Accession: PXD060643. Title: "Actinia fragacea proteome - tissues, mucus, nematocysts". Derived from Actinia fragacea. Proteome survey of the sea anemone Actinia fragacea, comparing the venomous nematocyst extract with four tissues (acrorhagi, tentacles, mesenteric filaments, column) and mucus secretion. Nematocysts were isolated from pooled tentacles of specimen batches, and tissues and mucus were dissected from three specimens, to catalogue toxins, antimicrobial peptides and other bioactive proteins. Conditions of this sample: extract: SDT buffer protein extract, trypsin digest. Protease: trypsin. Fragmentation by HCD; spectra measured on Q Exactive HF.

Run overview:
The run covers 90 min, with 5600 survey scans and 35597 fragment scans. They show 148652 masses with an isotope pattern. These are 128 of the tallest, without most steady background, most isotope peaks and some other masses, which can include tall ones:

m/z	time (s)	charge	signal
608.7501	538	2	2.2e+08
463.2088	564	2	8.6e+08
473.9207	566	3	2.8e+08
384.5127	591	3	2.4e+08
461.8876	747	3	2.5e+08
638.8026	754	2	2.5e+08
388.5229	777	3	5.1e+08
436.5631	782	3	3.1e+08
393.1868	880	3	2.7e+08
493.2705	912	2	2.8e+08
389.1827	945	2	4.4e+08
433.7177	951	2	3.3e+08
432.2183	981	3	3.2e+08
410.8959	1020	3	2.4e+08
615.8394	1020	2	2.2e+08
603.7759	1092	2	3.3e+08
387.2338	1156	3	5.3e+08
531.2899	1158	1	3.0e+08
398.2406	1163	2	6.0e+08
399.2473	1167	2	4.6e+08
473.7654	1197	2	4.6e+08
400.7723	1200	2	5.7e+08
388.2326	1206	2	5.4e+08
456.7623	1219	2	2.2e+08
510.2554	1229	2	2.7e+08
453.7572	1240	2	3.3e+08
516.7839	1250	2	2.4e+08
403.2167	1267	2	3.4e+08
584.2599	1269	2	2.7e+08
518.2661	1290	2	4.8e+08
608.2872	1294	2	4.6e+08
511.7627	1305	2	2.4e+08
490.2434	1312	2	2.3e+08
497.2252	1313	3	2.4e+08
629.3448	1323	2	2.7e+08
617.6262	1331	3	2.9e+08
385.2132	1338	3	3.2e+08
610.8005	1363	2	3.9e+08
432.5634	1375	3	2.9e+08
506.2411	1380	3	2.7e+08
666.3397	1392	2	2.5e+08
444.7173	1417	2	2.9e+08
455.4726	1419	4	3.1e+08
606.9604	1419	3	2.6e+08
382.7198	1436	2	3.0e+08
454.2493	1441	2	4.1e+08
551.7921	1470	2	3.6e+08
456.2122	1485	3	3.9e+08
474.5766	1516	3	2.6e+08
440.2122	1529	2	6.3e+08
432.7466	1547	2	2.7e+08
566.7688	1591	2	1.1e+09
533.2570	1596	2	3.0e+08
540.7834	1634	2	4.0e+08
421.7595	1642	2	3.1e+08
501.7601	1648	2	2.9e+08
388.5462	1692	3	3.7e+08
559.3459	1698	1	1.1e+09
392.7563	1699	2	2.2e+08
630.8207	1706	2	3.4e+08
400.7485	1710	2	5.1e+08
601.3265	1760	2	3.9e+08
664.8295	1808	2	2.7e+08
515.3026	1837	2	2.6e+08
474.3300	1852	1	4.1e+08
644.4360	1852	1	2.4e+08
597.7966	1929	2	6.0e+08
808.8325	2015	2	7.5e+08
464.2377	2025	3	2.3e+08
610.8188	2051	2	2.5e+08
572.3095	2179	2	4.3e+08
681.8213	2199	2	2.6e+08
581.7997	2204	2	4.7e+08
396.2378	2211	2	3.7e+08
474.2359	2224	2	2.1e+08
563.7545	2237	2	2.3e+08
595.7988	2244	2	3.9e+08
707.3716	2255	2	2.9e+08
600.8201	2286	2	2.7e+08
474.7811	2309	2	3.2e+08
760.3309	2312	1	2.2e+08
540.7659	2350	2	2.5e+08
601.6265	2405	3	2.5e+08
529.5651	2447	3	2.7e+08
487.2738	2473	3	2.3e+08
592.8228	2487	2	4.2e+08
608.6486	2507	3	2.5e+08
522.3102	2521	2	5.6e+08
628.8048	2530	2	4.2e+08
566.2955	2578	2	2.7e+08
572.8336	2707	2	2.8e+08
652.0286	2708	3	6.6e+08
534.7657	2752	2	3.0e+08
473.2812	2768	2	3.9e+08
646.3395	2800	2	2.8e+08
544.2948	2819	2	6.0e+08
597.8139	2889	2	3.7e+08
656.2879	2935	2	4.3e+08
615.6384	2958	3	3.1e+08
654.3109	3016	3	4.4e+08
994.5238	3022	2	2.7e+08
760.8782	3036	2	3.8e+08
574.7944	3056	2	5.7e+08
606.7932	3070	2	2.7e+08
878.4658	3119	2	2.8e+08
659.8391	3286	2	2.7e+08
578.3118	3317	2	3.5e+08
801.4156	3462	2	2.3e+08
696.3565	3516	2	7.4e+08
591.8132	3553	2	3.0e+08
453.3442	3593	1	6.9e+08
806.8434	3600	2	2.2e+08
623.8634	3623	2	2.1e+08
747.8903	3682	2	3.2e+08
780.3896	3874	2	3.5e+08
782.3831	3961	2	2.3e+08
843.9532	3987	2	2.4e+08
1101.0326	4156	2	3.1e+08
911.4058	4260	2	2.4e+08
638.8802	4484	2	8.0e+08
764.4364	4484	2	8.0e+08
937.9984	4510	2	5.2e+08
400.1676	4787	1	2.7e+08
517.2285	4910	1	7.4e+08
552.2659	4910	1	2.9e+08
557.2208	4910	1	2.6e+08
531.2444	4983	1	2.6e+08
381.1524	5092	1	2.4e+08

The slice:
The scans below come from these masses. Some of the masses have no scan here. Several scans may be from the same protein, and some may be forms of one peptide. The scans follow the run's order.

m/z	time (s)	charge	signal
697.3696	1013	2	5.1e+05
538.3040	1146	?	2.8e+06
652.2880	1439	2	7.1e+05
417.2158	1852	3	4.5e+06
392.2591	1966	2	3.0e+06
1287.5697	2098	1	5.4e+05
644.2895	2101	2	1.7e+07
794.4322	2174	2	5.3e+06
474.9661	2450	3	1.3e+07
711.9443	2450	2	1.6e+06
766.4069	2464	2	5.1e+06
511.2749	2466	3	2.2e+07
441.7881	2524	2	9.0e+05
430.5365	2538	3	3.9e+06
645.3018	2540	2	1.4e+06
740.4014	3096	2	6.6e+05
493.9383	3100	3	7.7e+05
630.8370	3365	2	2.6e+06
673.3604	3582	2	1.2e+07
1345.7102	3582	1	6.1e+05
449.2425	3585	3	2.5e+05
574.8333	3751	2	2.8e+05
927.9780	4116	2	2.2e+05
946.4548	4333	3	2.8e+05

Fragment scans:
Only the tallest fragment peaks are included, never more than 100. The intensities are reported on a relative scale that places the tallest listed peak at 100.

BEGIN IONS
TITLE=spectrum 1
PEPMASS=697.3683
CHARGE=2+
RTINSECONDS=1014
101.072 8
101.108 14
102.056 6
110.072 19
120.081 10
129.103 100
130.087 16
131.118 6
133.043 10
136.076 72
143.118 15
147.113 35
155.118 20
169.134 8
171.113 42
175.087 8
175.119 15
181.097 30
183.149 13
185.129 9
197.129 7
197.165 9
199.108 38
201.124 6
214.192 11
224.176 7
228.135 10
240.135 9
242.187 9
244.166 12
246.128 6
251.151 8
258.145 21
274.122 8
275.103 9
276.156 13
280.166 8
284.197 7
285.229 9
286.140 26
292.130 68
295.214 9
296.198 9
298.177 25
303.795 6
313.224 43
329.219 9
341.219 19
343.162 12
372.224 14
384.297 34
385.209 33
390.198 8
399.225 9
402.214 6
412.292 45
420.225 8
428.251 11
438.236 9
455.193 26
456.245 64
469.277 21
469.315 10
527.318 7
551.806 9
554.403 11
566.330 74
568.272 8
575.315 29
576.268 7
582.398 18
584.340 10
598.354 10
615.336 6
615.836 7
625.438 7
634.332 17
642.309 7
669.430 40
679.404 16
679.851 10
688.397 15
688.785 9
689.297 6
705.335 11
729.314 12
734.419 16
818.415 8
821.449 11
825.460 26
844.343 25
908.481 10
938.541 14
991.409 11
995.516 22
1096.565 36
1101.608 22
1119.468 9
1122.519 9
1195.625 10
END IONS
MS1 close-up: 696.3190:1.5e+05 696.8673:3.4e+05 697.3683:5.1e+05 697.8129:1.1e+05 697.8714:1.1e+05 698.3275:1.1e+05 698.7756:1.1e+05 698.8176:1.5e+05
Peptide call: YQYLHIGKNEK with an M+1 precursor
Probability correct: 0.99
Protein: Fasciclin-2-like isoform X1 (LOC116302270, A0A6P8ILU3, Actinia tenebrosa)
Explained peaks: imm. Q at 101.072, imm. K at 101.108, imm. E at 102.056, imm. H at 110.072, y1-H2O at 129.103, y1-NH3 at 130.087, imm. Y at 136.076, y1 at 147.113, y2-H2O at 258.145, b2-H2O at 274.122, b2-NH3 at 275.103, y2 at 276.156, b2 at 292.130, y3 at 390.198, b3 at 455.193, b4 at 568.272, y5 at 575.315, y10 2+ at 615.336, y10 2+ 13C at 615.836, y6 at 688.397, b5 at 705.335, b6 at 818.415, y7 at 825.460, y8 at 938.541, y9 at 1101.608

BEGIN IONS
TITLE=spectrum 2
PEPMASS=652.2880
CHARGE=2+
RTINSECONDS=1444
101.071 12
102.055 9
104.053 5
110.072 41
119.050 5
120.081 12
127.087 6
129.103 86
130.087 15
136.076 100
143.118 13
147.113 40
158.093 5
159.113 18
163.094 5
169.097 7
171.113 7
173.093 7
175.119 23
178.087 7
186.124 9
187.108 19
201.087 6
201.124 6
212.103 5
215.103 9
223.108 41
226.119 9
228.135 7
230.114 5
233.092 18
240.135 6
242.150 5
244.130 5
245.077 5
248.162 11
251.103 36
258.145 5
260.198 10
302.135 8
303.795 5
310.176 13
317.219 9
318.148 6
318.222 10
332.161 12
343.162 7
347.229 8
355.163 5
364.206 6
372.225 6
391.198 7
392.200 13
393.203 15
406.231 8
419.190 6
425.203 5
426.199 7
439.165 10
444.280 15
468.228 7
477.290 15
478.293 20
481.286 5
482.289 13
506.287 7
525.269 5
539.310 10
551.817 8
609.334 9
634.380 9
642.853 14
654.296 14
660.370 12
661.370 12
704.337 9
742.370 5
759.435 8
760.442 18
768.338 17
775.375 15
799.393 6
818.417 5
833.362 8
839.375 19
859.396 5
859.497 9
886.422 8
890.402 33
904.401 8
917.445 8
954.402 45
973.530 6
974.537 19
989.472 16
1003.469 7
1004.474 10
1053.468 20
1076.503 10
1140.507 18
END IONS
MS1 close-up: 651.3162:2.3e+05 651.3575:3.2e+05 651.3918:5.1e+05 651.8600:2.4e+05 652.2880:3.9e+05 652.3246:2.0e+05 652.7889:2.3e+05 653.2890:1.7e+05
Peptide call: YSVDANC(cam)M(ox)SIK
Probability correct: 0.99
Protein: Fasciclin-2-like isoform X1 (LOC116302270, A0A6P8ILU3, Actinia tenebrosa)
Explained peaks: imm. M at 104.053, y1-H2O at 129.103, y1-NH3 at 130.087, imm. Y at 136.076, y1 at 147.113, a2 at 223.108, b2-H2O at 233.092, b2 at 251.103, y2 at 260.198, int SVD at 302.135, b3-H2O at 332.161, y3 at 347.229, y5 at 654.296, y6-CH4SO at 704.337, y6 at 768.338, y7-CH4SO at 775.375, y7 at 839.375, y8-CH4SO at 890.402, y8 at 954.402, y9-CH4SO at 989.472, y9 at 1053.468, y10-CH4SO at 1076.503, y10 at 1140.507

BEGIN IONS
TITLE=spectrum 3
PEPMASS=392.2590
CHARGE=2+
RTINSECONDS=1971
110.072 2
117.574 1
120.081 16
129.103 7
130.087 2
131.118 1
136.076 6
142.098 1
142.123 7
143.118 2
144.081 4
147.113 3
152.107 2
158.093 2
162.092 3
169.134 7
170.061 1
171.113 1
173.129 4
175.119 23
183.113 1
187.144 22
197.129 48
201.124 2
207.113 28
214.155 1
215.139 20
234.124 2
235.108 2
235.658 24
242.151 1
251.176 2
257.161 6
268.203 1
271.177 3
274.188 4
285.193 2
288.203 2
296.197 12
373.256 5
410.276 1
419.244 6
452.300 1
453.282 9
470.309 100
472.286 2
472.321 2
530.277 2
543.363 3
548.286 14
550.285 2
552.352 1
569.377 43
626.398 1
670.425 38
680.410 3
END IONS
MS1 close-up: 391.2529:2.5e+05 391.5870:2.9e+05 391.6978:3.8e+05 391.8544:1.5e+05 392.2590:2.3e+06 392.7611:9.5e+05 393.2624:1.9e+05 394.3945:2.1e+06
Peptide call: ITVPVVR
Probability correct: 0.99
Protein: gamma-glutamylcyclotransferase (LOC116287196, A0A6P8H2P5, Actinia tenebrosa)
Explained peaks: y1-NH3 at 158.093, int TV-CO at 173.129, y1 at 175.119, int TV-H2O at 183.113, a2 at 187.144, b2-H2O at 197.129, int TV at 201.124, b2 at 215.139, y4 2+ at 235.658, y2-NH3 at 257.161, y2 at 274.188, y5 2+ at 285.193, b3-H2O at 296.197, y3 at 373.256, y4-H2O at 452.300, y4-NH3 at 453.282, y4 at 470.309, y5-NH3 at 552.352, y5 at 569.377, y6 at 670.425

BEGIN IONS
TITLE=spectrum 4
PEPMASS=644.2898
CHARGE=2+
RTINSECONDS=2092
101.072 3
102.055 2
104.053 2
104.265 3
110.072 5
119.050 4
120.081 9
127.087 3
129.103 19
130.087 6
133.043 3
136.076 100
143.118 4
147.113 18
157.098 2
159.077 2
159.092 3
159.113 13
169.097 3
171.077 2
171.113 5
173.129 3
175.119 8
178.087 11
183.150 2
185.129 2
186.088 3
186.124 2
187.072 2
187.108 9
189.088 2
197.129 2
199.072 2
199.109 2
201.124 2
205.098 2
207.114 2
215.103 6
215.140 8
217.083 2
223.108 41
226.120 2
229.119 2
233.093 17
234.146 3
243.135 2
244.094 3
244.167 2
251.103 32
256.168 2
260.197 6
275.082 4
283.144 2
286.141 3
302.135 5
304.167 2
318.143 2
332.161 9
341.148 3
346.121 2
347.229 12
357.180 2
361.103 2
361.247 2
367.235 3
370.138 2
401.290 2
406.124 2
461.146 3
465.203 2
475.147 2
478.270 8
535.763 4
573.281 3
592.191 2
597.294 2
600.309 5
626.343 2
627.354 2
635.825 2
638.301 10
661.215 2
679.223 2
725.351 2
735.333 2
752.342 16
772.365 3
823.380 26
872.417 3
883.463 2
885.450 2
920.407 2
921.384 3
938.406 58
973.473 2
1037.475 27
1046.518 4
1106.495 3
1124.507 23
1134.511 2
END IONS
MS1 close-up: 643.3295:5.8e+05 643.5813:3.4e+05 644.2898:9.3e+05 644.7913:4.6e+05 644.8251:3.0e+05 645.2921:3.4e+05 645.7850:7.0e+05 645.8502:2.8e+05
Relative to scan 2, this peptide measures about 16.00 Da lighter. Shared peaks include scan 2's b2, y1, y2 and y3. Moved by the same mass: that scan's y5 to 638.301, y6 to 752.342, y7 to 823.380, y8 to 938.406, y9 to 1037.475.
Peptide call: YSVDANC(cam)MSIK
Probability correct: 0.99
Protein: Fasciclin-2-like isoform X1 (LOC116302270, A0A6P8ILU3, Actinia tenebrosa)
Explained peaks: imm. M at 104.053, y1-H2O at 129.103, y1-NH3 at 130.087, imm. C(cam) at 133.043, imm. Y at 136.076, y1 at 147.113, int DA-CO at 159.077, int SV-CO at 159.113, int SV-H2O at 169.097, int SI-CO at 173.129, int AN at 186.088, int DA at 187.072, int SV at 187.108, int SI at 201.124, int VD at 215.103, a2 at 223.108, b2-H2O at 233.093, b2 at 251.103, y2 at 260.197, int NC(cam) at 275.082, int VDA at 286.141, int SVD at 302.135, b3-H2O at 332.161, int ANC(cam) at 346.121, y3 at 347.229, int NC(cam)M at 406.124, int DANC(cam) at 461.146, b4 at 465.203, y4 at 478.270, y5 at 638.301, y6 at 752.342, y7 at 823.380, y8-NH3 at 921.384, y8 at 938.406, y9 at 1037.475, y10-H2O at 1106.495, y10 at 1124.507

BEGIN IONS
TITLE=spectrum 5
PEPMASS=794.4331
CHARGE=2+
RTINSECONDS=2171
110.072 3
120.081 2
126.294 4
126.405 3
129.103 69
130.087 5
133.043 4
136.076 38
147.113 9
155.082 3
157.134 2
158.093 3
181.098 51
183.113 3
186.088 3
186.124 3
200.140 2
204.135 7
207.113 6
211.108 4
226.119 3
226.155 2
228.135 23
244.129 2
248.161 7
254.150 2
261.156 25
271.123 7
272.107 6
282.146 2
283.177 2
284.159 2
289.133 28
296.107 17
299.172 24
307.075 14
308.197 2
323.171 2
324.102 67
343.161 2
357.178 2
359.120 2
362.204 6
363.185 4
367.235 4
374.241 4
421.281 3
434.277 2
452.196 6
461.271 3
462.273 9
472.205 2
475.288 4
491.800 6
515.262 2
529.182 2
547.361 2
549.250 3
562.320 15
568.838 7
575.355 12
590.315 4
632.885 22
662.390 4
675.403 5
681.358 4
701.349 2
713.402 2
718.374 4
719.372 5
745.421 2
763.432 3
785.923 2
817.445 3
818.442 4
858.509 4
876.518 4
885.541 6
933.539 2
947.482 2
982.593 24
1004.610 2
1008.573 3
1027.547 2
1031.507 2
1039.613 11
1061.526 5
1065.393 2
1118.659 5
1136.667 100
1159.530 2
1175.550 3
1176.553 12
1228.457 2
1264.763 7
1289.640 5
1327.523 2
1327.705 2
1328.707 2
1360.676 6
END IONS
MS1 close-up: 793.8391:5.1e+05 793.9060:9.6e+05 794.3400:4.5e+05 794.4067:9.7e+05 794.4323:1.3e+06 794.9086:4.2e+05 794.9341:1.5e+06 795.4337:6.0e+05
Peptide call: YC(cam)KPGPPLISTIGGK
Probability correct: 0.99
Protein: Fasciclin-2-like isoform X1 (LOC116302270, A0A6P8ILU3, Actinia tenebrosa)
Explained peaks: y1-H2O at 129.103, y1-NH3 at 130.087, imm. C(cam) at 133.043, imm. Y at 136.076, y1 at 147.113, int PG at 155.082, y2-H2O at 186.124, y2 at 204.135, int KP at 226.155, y3-NH3 at 244.129, y3 at 261.156, int KPG at 283.177, int C(cam)K at 289.133, a2 at 296.107, int PPL at 308.197, b2 at 324.102, y4 at 374.241, int PPLI at 421.281, b3 at 452.196, int PGPPL at 462.273, y5 at 475.288, y10 2+ at 491.800, b4 at 549.250, y6 at 562.320, y12 2+ at 568.838, int PGPPLI at 575.355, y13 2+ at 632.885, y7 at 675.403, p-NH3 2+ at 785.923, y9 at 885.541, y10 at 982.593, y11 at 1039.613, y12-H2O at 1118.659, y12 at 1136.667, y13 at 1264.763, b12 at 1327.705, b12 13C at 1328.707
Likely co-fragmented peptide: INALDNEVQEVNTK (2+, m/z 793.91): b2 at 228.135, y2 at 248.161, b3 at 299.172, y3 at 362.204, y4 at 461.271, y5 at 590.315, y6 at 718.374, y7 at 817.445, y10 at 1175.550

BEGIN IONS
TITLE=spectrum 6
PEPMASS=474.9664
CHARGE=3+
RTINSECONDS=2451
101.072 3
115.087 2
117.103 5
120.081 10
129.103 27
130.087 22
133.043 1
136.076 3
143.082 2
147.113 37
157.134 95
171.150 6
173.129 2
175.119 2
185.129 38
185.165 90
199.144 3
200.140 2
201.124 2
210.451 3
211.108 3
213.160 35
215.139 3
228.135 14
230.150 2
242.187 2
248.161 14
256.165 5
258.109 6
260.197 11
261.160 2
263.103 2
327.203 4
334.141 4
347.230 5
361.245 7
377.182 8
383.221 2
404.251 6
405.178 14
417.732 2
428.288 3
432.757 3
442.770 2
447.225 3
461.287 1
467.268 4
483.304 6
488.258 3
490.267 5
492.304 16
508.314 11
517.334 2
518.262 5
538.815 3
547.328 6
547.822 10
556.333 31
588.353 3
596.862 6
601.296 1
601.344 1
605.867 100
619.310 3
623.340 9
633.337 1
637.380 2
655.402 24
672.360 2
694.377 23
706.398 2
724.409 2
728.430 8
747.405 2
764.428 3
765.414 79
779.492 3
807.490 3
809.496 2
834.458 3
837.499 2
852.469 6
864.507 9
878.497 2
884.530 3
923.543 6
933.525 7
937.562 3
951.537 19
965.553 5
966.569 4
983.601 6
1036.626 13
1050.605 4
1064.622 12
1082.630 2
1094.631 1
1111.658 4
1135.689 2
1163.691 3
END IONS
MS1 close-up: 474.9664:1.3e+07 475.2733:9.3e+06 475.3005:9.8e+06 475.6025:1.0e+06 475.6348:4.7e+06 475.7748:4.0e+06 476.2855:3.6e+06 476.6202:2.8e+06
Peptide call: LVVQVRPNLGSLK
Probability correct: 0.99
Protein: Fasciclin-2-like isoform X1 (LOC116302270, A0A6P8ILU3, Actinia tenebrosa)
Explained peaks: imm. Q at 101.072, y1-H2O at 129.103, y1-NH3 at 130.087, y1 at 147.113, int VV-CO at 171.150, int SL-CO at 173.129, a2 at 185.165, int VV at 199.144, int VQ-CO at 200.140, int SL at 201.124, b2 at 213.160, int VQ at 228.135, y2-H2O at 242.187, y2 at 260.197, int VVQ at 327.203, y3 at 347.230, y4 at 404.251, y8 2+ at 442.770, int VQVR at 483.304, y9 2+ at 492.304, y5 at 517.334, y10-H2O 2+ at 547.328, y10-NH3 2+ at 547.822, y10 2+ at 556.333, y11-H2O 2+ at 596.862, y11 2+ at 605.867, y12 2+ at 655.402, y7 at 728.430, y8 at 884.530, y9-NH3 at 966.569, y9 at 983.601, y10-NH3 at 1094.631, y10 at 1111.658, a11 at 1135.689, b11 at 1163.691

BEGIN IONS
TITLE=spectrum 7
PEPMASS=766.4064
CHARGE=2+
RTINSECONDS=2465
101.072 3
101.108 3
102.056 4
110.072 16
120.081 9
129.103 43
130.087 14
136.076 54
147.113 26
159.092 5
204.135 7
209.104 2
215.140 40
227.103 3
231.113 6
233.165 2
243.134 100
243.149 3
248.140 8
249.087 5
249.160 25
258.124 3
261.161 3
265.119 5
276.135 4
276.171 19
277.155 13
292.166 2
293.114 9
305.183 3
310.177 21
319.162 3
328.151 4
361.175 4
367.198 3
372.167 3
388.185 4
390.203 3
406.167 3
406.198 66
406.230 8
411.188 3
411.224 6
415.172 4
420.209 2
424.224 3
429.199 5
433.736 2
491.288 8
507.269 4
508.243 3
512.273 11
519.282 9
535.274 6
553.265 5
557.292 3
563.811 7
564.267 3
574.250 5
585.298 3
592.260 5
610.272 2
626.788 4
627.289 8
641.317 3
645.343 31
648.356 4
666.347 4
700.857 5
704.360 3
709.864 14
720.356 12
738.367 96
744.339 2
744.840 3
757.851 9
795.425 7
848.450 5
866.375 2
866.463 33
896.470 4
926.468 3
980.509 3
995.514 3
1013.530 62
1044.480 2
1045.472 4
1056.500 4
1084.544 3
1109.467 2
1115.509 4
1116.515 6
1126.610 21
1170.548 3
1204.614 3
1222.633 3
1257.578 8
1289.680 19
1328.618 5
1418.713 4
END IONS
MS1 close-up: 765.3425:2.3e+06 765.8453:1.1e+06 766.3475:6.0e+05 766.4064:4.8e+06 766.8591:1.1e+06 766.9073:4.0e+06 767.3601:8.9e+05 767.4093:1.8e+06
Peptide call: no peptide assigned

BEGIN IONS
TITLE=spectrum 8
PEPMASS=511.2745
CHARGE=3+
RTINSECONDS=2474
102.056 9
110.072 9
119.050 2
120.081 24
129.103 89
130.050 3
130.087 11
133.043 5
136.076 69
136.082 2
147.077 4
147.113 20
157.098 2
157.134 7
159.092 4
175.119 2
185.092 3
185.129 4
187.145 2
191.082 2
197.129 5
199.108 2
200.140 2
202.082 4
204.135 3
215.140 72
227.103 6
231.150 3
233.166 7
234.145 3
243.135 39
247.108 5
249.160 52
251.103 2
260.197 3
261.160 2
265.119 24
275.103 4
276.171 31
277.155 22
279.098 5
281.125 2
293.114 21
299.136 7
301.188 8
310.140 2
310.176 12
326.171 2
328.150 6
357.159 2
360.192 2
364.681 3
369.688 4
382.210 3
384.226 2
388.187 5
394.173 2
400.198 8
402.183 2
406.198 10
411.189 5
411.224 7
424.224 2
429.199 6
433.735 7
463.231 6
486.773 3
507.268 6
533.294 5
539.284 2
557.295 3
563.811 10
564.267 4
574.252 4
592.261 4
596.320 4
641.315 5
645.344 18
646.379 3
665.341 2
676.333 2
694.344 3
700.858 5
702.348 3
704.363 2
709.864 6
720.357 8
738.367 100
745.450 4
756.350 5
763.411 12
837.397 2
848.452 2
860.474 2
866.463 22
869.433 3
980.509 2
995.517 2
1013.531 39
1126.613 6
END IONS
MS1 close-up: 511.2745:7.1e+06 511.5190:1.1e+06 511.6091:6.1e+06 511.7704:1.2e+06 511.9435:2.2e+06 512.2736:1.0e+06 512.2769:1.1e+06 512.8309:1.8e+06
Peptide call: unidentified

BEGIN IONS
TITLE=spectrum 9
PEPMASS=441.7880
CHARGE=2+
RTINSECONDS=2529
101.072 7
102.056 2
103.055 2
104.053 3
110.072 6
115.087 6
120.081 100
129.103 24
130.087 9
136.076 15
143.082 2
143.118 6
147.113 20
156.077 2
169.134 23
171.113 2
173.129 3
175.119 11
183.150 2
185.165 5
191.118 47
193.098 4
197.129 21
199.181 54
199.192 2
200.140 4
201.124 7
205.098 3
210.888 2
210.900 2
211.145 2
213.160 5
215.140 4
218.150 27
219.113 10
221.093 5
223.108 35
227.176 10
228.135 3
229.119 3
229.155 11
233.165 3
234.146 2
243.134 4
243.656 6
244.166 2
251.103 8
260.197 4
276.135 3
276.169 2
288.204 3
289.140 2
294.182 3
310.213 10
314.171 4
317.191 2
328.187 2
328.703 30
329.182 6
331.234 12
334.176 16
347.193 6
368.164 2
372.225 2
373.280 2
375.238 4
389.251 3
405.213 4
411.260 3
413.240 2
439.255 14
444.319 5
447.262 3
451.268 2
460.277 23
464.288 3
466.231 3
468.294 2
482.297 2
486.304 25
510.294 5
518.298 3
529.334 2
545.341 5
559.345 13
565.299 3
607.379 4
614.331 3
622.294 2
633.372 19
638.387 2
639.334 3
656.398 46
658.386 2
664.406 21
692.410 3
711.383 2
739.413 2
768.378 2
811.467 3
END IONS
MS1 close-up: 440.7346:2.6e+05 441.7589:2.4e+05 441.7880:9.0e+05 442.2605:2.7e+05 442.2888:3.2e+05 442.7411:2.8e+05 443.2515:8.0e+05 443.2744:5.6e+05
Peptide call: LIPVLEAK
Probability correct: 0.95
Protein: Isoamyl acetate-hydrolyzing esterase 1 homolog (LOC116288231, A0A6P8H620, Actinia tenebrosa)
Explained peaks: imm. E at 102.056, y1-H2O at 129.103, y1-NH3 at 130.087, y1 at 147.113, a2 at 199.181, y2-H2O at 200.140, y2-NH3 at 201.124, y2 at 218.150, b2 at 227.176, int IPV at 310.213, int LEA at 314.171, y6 2+ at 328.703, y3-H2O at 329.182, y3 at 347.193, int VLEA at 413.240, int PVLE at 439.255, y4 at 460.277, int PVLEA at 510.294, y5 at 559.345, y6-H2O at 638.387, y6 at 656.398

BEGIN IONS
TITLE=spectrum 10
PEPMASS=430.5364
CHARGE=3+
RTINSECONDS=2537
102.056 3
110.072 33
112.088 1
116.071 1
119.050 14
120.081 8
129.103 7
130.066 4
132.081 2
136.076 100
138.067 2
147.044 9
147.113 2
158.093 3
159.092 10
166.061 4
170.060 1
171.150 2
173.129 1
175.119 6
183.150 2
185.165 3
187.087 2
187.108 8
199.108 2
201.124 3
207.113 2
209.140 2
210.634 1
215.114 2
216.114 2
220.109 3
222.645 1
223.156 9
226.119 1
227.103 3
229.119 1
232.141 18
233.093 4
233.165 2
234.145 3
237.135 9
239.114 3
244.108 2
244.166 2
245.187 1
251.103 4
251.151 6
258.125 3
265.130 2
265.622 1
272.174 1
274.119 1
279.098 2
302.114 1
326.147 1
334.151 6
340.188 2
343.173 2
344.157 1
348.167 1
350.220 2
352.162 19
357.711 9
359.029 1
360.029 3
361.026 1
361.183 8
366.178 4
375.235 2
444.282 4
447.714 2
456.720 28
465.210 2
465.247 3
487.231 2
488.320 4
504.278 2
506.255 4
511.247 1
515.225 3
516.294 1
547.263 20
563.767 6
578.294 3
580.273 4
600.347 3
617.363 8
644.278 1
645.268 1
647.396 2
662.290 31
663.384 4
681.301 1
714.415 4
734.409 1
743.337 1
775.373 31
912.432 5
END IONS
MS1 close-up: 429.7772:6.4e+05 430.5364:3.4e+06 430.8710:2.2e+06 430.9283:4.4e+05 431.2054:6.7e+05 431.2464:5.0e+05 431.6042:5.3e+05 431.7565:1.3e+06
Peptide call: YDVHIDWEGR
Probability correct: 0.99
Protein: Fasciclin-2-like isoform X1 (LOC116302270, A0A6P8ILU3, Actinia tenebrosa)
Explained peaks: imm. E at 102.056, imm. H at 110.072, imm. R-NH3 at 112.088, imm. Y at 136.076, y1-NH3 at 158.093, imm. W at 159.092, y1 at 175.119, int ID-CO at 201.124, int VH-CO at 209.140, y2-NH3 at 215.114, int HI-CO at 223.156, int ID at 229.119, y2 at 232.141, int VH at 237.135, a2 at 251.103, int HI at 251.151, y4-H2O 2+ at 265.130, y4-NH3 2+ at 265.622, int DW-CO at 274.119, b2 at 279.098, int DW at 302.114, y3-H2O at 343.173, y3-NH3 at 344.157, int VHI at 350.220, int DVH at 352.162, y3 at 361.183, int HID at 366.178, y7-H2O 2+ at 447.714, y7 2+ at 456.720, b7 2+ at 465.210, int DVHI at 465.247, a4 at 487.231, y8 2+ at 506.255, b4 at 515.225, y4 at 547.263, y9 2+ at 563.767, y5-H2O at 644.278, y5-NH3 at 645.268, y5 at 662.290, b6 at 743.337, y6 at 775.373, y7 at 912.432

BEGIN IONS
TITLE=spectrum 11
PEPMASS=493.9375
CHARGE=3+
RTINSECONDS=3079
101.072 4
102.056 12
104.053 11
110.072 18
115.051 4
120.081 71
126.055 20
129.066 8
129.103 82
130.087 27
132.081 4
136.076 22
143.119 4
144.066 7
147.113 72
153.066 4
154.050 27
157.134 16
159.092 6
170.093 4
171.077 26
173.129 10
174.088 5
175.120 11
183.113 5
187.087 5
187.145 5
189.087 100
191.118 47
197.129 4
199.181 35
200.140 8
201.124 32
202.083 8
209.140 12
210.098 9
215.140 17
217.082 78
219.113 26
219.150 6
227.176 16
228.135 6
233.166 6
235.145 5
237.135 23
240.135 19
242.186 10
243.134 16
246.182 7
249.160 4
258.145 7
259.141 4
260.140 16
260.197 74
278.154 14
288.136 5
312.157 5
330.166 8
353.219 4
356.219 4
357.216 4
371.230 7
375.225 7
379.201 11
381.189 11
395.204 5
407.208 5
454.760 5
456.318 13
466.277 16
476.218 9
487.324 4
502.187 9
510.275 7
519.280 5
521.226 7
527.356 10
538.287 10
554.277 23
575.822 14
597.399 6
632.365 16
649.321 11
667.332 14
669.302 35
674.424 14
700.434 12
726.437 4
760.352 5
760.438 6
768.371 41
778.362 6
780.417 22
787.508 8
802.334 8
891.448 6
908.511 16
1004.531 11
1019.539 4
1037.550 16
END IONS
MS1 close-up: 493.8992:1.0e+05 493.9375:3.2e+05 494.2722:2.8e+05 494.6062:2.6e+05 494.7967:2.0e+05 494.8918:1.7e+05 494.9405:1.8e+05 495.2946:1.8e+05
Peptide call: SELLQ(deam)KLEYDIK
Probability correct: 0.99
Protein: Fasciclin-2-like isoform X1 (LOC116302270, A0A6P8ILU3, Actinia tenebrosa)
Explained peaks: imm. E at 102.056, y1-H2O at 129.103, y1-NH3 at 130.087, imm. Y at 136.076, y1 at 147.113, a2 at 189.087, b2 at 217.082, y2-H2O at 242.186, y2 at 260.197, b3-H2O at 312.157, b3 at 330.166, int ELL at 356.219, y3-H2O at 357.216, int LQ(deam)K at 371.230, y3 at 375.225, y7 2+ at 454.760, y8-H2O 2+ at 510.275, y8 2+ at 519.280, int LEYD at 521.226, y4 at 538.287, y9 2+ at 575.822, y10 2+ at 632.365, y5-H2O at 649.321, y5 at 667.332, y6 at 780.417, y7 at 908.511, y8-H2O at 1019.539, y8 at 1037.550

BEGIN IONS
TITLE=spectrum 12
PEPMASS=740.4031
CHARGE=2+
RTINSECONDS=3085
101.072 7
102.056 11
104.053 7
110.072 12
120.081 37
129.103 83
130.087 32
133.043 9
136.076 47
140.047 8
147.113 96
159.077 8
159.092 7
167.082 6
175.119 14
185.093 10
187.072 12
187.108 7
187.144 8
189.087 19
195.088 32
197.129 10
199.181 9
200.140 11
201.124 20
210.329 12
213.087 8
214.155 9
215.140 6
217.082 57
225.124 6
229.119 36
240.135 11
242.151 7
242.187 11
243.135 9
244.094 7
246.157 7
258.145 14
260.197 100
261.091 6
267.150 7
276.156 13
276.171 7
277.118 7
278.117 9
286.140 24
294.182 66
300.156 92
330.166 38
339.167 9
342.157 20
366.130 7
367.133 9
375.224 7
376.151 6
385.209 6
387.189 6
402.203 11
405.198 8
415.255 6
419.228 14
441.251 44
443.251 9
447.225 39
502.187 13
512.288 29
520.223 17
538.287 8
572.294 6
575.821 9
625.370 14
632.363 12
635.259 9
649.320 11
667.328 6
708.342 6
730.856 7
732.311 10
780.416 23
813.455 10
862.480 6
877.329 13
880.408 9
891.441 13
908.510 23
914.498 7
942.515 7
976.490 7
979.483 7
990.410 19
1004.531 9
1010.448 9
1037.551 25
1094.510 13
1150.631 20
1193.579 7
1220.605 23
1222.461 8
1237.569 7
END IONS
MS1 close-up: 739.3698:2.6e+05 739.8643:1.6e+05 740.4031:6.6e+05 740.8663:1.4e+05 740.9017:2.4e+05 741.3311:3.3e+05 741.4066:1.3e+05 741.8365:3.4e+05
The same neutral mass as scan 11, at another charge and at about the same time. Shared peaks include that scan's y3, y4, y5, y6, y7, y8, y9 2+ and y10 2+.
Peptide call: SELLQ(deam)KLEYDIK
Probability correct: 0.99
Protein: Fasciclin-2-like isoform X1 (LOC116302270, A0A6P8ILU3, Actinia tenebrosa)
Explained peaks: imm. E at 102.056, y1-H2O at 129.103, y1-NH3 at 130.087, imm. Y at 136.076, y1 at 147.113, a2 at 189.087, b2 at 217.082, y2-H2O at 242.187, y2 at 260.197, b3 at 330.166, y3 at 375.224, a4 at 415.255, b4 at 443.251, y4 at 538.287, b5 at 572.294, y9 2+ at 575.821, y10 2+ at 632.363, y5-H2O at 649.320, y5 at 667.328, y6 at 780.416, y7 at 908.510, b8 at 942.515, y8 at 1037.551, y9 at 1150.631, b10 at 1220.605

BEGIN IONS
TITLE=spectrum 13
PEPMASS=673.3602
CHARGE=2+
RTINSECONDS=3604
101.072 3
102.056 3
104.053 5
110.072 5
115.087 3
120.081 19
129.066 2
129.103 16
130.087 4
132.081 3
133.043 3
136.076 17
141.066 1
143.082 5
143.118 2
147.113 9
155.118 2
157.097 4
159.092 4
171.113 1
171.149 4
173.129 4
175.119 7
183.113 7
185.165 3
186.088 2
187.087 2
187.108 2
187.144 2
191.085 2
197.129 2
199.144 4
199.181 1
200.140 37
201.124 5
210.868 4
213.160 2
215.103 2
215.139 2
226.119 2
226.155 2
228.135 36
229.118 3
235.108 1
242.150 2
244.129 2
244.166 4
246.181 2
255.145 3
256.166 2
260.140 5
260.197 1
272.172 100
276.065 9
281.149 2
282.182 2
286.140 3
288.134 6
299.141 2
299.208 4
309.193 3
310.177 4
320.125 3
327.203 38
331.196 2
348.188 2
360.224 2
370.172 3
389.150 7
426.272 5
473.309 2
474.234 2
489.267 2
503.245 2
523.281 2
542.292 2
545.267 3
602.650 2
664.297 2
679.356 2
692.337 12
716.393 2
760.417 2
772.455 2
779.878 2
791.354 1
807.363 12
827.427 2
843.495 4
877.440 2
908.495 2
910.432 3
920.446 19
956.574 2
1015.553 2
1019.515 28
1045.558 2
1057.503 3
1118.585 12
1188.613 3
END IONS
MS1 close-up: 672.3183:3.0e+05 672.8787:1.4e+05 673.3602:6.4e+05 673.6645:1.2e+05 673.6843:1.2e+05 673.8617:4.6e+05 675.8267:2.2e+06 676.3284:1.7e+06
Peptide call: NLVVIDFASDPR
Probability correct: 0.99
Protein: Fasciclin-2-like isoform X1 (LOC116302270, A0A6P8ILU3, Actinia tenebrosa)
Explained peaks: imm. F at 120.081, int VV-CO at 171.149, y1 at 175.119, int LV-CO at 185.165, int VV at 199.144, a2 at 200.140, int ID-CO at 201.124, int LV at 213.160, b2 at 228.135, int ID at 229.118, y2-NH3 at 255.145, y2 at 272.172, a3 at 299.208, b3-H2O at 309.193, b3-NH3 at 310.177, b3 at 327.203, y3-NH3 at 370.172, b4 at 426.272, y4 at 474.234, y5 at 545.267, y6 at 692.337, y7 at 807.363, y8 at 920.446, y9 at 1019.515, y10 at 1118.585

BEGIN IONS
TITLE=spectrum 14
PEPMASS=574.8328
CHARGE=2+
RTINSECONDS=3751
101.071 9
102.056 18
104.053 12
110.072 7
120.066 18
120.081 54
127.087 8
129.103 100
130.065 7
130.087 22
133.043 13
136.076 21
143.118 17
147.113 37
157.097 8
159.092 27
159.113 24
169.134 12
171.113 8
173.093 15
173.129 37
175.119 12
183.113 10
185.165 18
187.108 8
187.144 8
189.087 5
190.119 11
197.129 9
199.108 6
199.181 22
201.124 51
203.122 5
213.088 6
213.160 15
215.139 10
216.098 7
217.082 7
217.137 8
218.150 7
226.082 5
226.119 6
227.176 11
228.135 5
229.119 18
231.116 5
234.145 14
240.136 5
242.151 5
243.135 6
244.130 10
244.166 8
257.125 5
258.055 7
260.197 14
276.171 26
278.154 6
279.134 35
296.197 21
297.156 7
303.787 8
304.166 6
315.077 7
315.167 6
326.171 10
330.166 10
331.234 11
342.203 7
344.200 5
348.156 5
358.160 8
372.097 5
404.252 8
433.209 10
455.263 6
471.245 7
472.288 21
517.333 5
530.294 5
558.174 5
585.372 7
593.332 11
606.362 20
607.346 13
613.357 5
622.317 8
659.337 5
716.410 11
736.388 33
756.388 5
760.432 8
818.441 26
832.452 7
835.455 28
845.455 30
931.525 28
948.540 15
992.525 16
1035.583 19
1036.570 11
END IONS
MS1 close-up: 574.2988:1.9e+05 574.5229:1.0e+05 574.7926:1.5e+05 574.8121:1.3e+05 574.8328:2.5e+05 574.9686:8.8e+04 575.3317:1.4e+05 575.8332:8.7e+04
Peptide call: ISLVEFEALK
Probability correct: 0.99
Protein: Protein bicaudal D homolog 2-like (LOC116301413, A0A6P8II05, Actinia tenebrosa)
Explained peaks: imm. E at 102.056, imm. F at 120.081, y1-H2O at 129.103, y1-NH3 at 130.087, y1 at 147.113, a2 at 173.129, b2-H2O at 183.113, b2 at 201.124, y2 at 260.197, b3-H2O at 296.197, y3 at 331.234, int LVE at 342.203, int FEA at 348.156, y5 at 607.346, y6 at 736.388, y7 at 835.455, y8 at 948.540, y9 at 1035.583

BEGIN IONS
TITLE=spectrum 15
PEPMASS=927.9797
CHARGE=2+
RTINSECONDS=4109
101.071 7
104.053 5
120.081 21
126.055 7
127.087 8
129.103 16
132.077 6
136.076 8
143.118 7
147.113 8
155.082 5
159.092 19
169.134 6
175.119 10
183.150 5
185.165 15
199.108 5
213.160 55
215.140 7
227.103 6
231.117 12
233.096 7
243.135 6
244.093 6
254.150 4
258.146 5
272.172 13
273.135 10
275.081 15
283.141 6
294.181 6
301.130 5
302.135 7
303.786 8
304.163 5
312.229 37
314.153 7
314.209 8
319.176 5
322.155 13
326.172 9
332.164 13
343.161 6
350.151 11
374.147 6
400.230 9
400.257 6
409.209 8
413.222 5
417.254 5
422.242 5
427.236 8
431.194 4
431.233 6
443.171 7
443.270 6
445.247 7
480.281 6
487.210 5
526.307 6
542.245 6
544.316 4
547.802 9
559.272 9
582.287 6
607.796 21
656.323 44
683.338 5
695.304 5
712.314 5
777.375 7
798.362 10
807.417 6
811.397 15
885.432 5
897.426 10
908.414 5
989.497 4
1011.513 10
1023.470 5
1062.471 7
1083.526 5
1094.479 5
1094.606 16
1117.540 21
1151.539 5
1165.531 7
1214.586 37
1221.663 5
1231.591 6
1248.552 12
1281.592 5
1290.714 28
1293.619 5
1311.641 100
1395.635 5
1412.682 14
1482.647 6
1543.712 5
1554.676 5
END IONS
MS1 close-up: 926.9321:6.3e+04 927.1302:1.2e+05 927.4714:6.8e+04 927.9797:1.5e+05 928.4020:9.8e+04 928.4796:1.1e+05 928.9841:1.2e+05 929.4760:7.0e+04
Peptide call: IVVMTPPPINEEMWAK
Probability correct: 0.90
Protein: Isoamyl acetate-hydrolyzing esterase 1 homolog (LOC116288231, A0A6P8H620, Actinia tenebrosa)
Explained peaks: imm. M at 104.053, y1-H2O at 129.103, y1 at 147.113, imm. W at 159.092, a2 at 185.165, int TP at 199.108, b2 at 213.160, int VM at 231.117, int MT at 233.096, int NE at 244.093, b3 at 312.229, int VMT-H2O at 314.153, int VMT at 332.164, int PPIN at 422.242, int VVMT at 431.233, b4 at 443.270, b5-H2O at 526.307, b5 at 544.316, y9 2+ at 559.272, y10 2+ at 607.796, y11 2+ at 656.323, y9 at 1117.540, y10 at 1214.586, y11-H2O at 1293.619, y11 at 1311.641, y12 at 1412.682, y13 at 1543.712

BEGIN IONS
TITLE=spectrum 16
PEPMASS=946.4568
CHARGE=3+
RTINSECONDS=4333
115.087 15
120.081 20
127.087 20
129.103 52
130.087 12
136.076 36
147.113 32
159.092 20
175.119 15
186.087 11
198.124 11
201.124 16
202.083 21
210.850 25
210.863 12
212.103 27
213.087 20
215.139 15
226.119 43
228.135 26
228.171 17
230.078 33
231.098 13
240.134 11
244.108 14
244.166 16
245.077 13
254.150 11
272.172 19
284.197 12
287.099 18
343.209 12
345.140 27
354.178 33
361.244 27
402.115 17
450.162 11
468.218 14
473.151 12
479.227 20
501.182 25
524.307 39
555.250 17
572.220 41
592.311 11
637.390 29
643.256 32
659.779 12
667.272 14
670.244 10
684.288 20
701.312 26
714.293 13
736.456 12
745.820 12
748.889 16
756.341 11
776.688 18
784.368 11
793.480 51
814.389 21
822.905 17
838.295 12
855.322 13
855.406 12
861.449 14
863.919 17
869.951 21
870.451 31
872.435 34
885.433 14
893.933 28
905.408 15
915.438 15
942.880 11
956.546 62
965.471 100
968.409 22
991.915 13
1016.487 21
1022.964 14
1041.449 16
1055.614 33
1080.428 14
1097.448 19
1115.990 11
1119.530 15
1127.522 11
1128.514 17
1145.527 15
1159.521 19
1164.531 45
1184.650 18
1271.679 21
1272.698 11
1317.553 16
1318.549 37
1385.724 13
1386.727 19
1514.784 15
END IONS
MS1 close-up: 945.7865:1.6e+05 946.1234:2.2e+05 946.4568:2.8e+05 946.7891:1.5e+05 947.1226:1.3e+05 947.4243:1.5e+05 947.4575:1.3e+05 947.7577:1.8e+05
Peptide call: NDGYGYANIEPQENSEVYGVLYTIK with an M+1 precursor
Probability correct: 0.90
Protein: a variant or close relative of gamma-glutamylcyclotransferase (LOC116287196, A0A6P8H2P5, Actinia tenebrosa)
Explained peaks: y1-H2O at 129.103, y1-NH3 at 130.087, imm. Y at 136.076, y1 at 147.113, a2 at 202.083, b2 at 230.078, b3 at 287.099, y3 at 361.244, b4 at 450.162, y4 at 524.307, y5 at 637.390, b6 at 670.244, y6 at 736.456, y13-H2O 2+ at 748.889, y7 at 793.480, b8-NH3 at 838.295, b8 at 855.322, y15-H2O 2+ at 861.449, y15 2+ at 870.451, y8 at 956.546, b9 at 968.409, y9 at 1055.614, b10-NH3 at 1080.428, b10 at 1097.448, y10 at 1184.650, y11 at 1271.679, y12 at 1385.724, y12 13C at 1386.727, y13 at 1514.784

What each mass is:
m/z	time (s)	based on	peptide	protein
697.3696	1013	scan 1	YQYLHIGKNEK with an M+1 precursor	Fasciclin-2-like isoform X1 (A0A6P8ILU3)
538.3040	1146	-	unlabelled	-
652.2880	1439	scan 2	YSVDANC(cam)M(ox)SIK	Fasciclin-2-like isoform X1 (A0A6P8ILU3)
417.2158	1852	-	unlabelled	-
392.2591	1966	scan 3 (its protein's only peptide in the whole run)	ITVPVVR	gamma-glutamylcyclotransferase (A0A6P8H2P5) (rests on one peptide)
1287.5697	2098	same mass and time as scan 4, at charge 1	YSVDANC(cam)MSIK	Fasciclin-2-like isoform X1 (A0A6P8ILU3)
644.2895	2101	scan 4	YSVDANC(cam)MSIK	Fasciclin-2-like isoform X1 (A0A6P8ILU3)
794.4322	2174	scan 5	YC(cam)KPGPPLISTIGGK	Fasciclin-2-like isoform X1 (A0A6P8ILU3)
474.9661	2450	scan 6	LVVQVRPNLGSLK	Fasciclin-2-like isoform X1 (A0A6P8ILU3)
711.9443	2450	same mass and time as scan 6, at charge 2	LVVQVRPNLGSLK	Fasciclin-2-like isoform X1 (A0A6P8ILU3)
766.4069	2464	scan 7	unlabelled	-
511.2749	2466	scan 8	unlabelled	-
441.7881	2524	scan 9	LIPVLEAK	Isoamyl acetate-hydrolyzing esterase 1 homolog (A0A6P8H620)
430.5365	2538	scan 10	YDVHIDWEGR	Fasciclin-2-like isoform X1 (A0A6P8ILU3)
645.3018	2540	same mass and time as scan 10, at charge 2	YDVHIDWEGR	Fasciclin-2-like isoform X1 (A0A6P8ILU3)
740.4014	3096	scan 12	SELLQ(deam)KLEYDIK	Fasciclin-2-like isoform X1 (A0A6P8ILU3)
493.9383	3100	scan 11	SELLQ(deam)KLEYDIK	Fasciclin-2-like isoform X1 (A0A6P8ILU3)
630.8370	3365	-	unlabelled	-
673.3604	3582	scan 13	NLVVIDFASDPR	Fasciclin-2-like isoform X1 (A0A6P8ILU3)
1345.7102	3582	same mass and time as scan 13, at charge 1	NLVVIDFASDPR	Fasciclin-2-like isoform X1 (A0A6P8ILU3)
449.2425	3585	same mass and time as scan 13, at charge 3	NLVVIDFASDPR	Fasciclin-2-like isoform X1 (A0A6P8ILU3)
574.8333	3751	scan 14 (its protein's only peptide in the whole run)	ISLVEFEALK	Protein bicaudal D homolog 2-like (A0A6P8II05) (rests on one peptide)
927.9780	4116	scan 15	IVVMTPPPINEEMWAK	Isoamyl acetate-hydrolyzing esterase 1 homolog (A0A6P8H620)
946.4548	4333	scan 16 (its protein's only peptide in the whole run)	NDGYGYANIEPQENSEVYGVLYTIK with an M+1 precursor	a variant or close relative of gamma-glutamylcyclotransferase (A0A6P8H2P5) (rests on one peptide)

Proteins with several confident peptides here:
- Scans 1, 2, 4, 5, 6, 10, 11, 12 and 13: 7 peptides of Fasciclin-2-like isoform X1 (LOC116302270, A0A6P8ILU3, Actinia tenebrosa). These scans cover residues 117-129, 131-141, 159-170, 192-201, 269-279, 590-604 and 653-664 of its 831 residues.
- Scans 3 and 16: 2 peptides of gamma-glutamylcyclotransferase (LOC116287196, A0A6P8H2P5, Actinia tenebrosa) or of its close relatives.
- Scans 9 and 15: 2 peptides of Isoamyl acetate-hydrolyzing esterase 1 homolog (LOC116288231, A0A6P8H620, Actinia tenebrosa). These scans cover residues 121-136 and 205-212 of its 263 residues.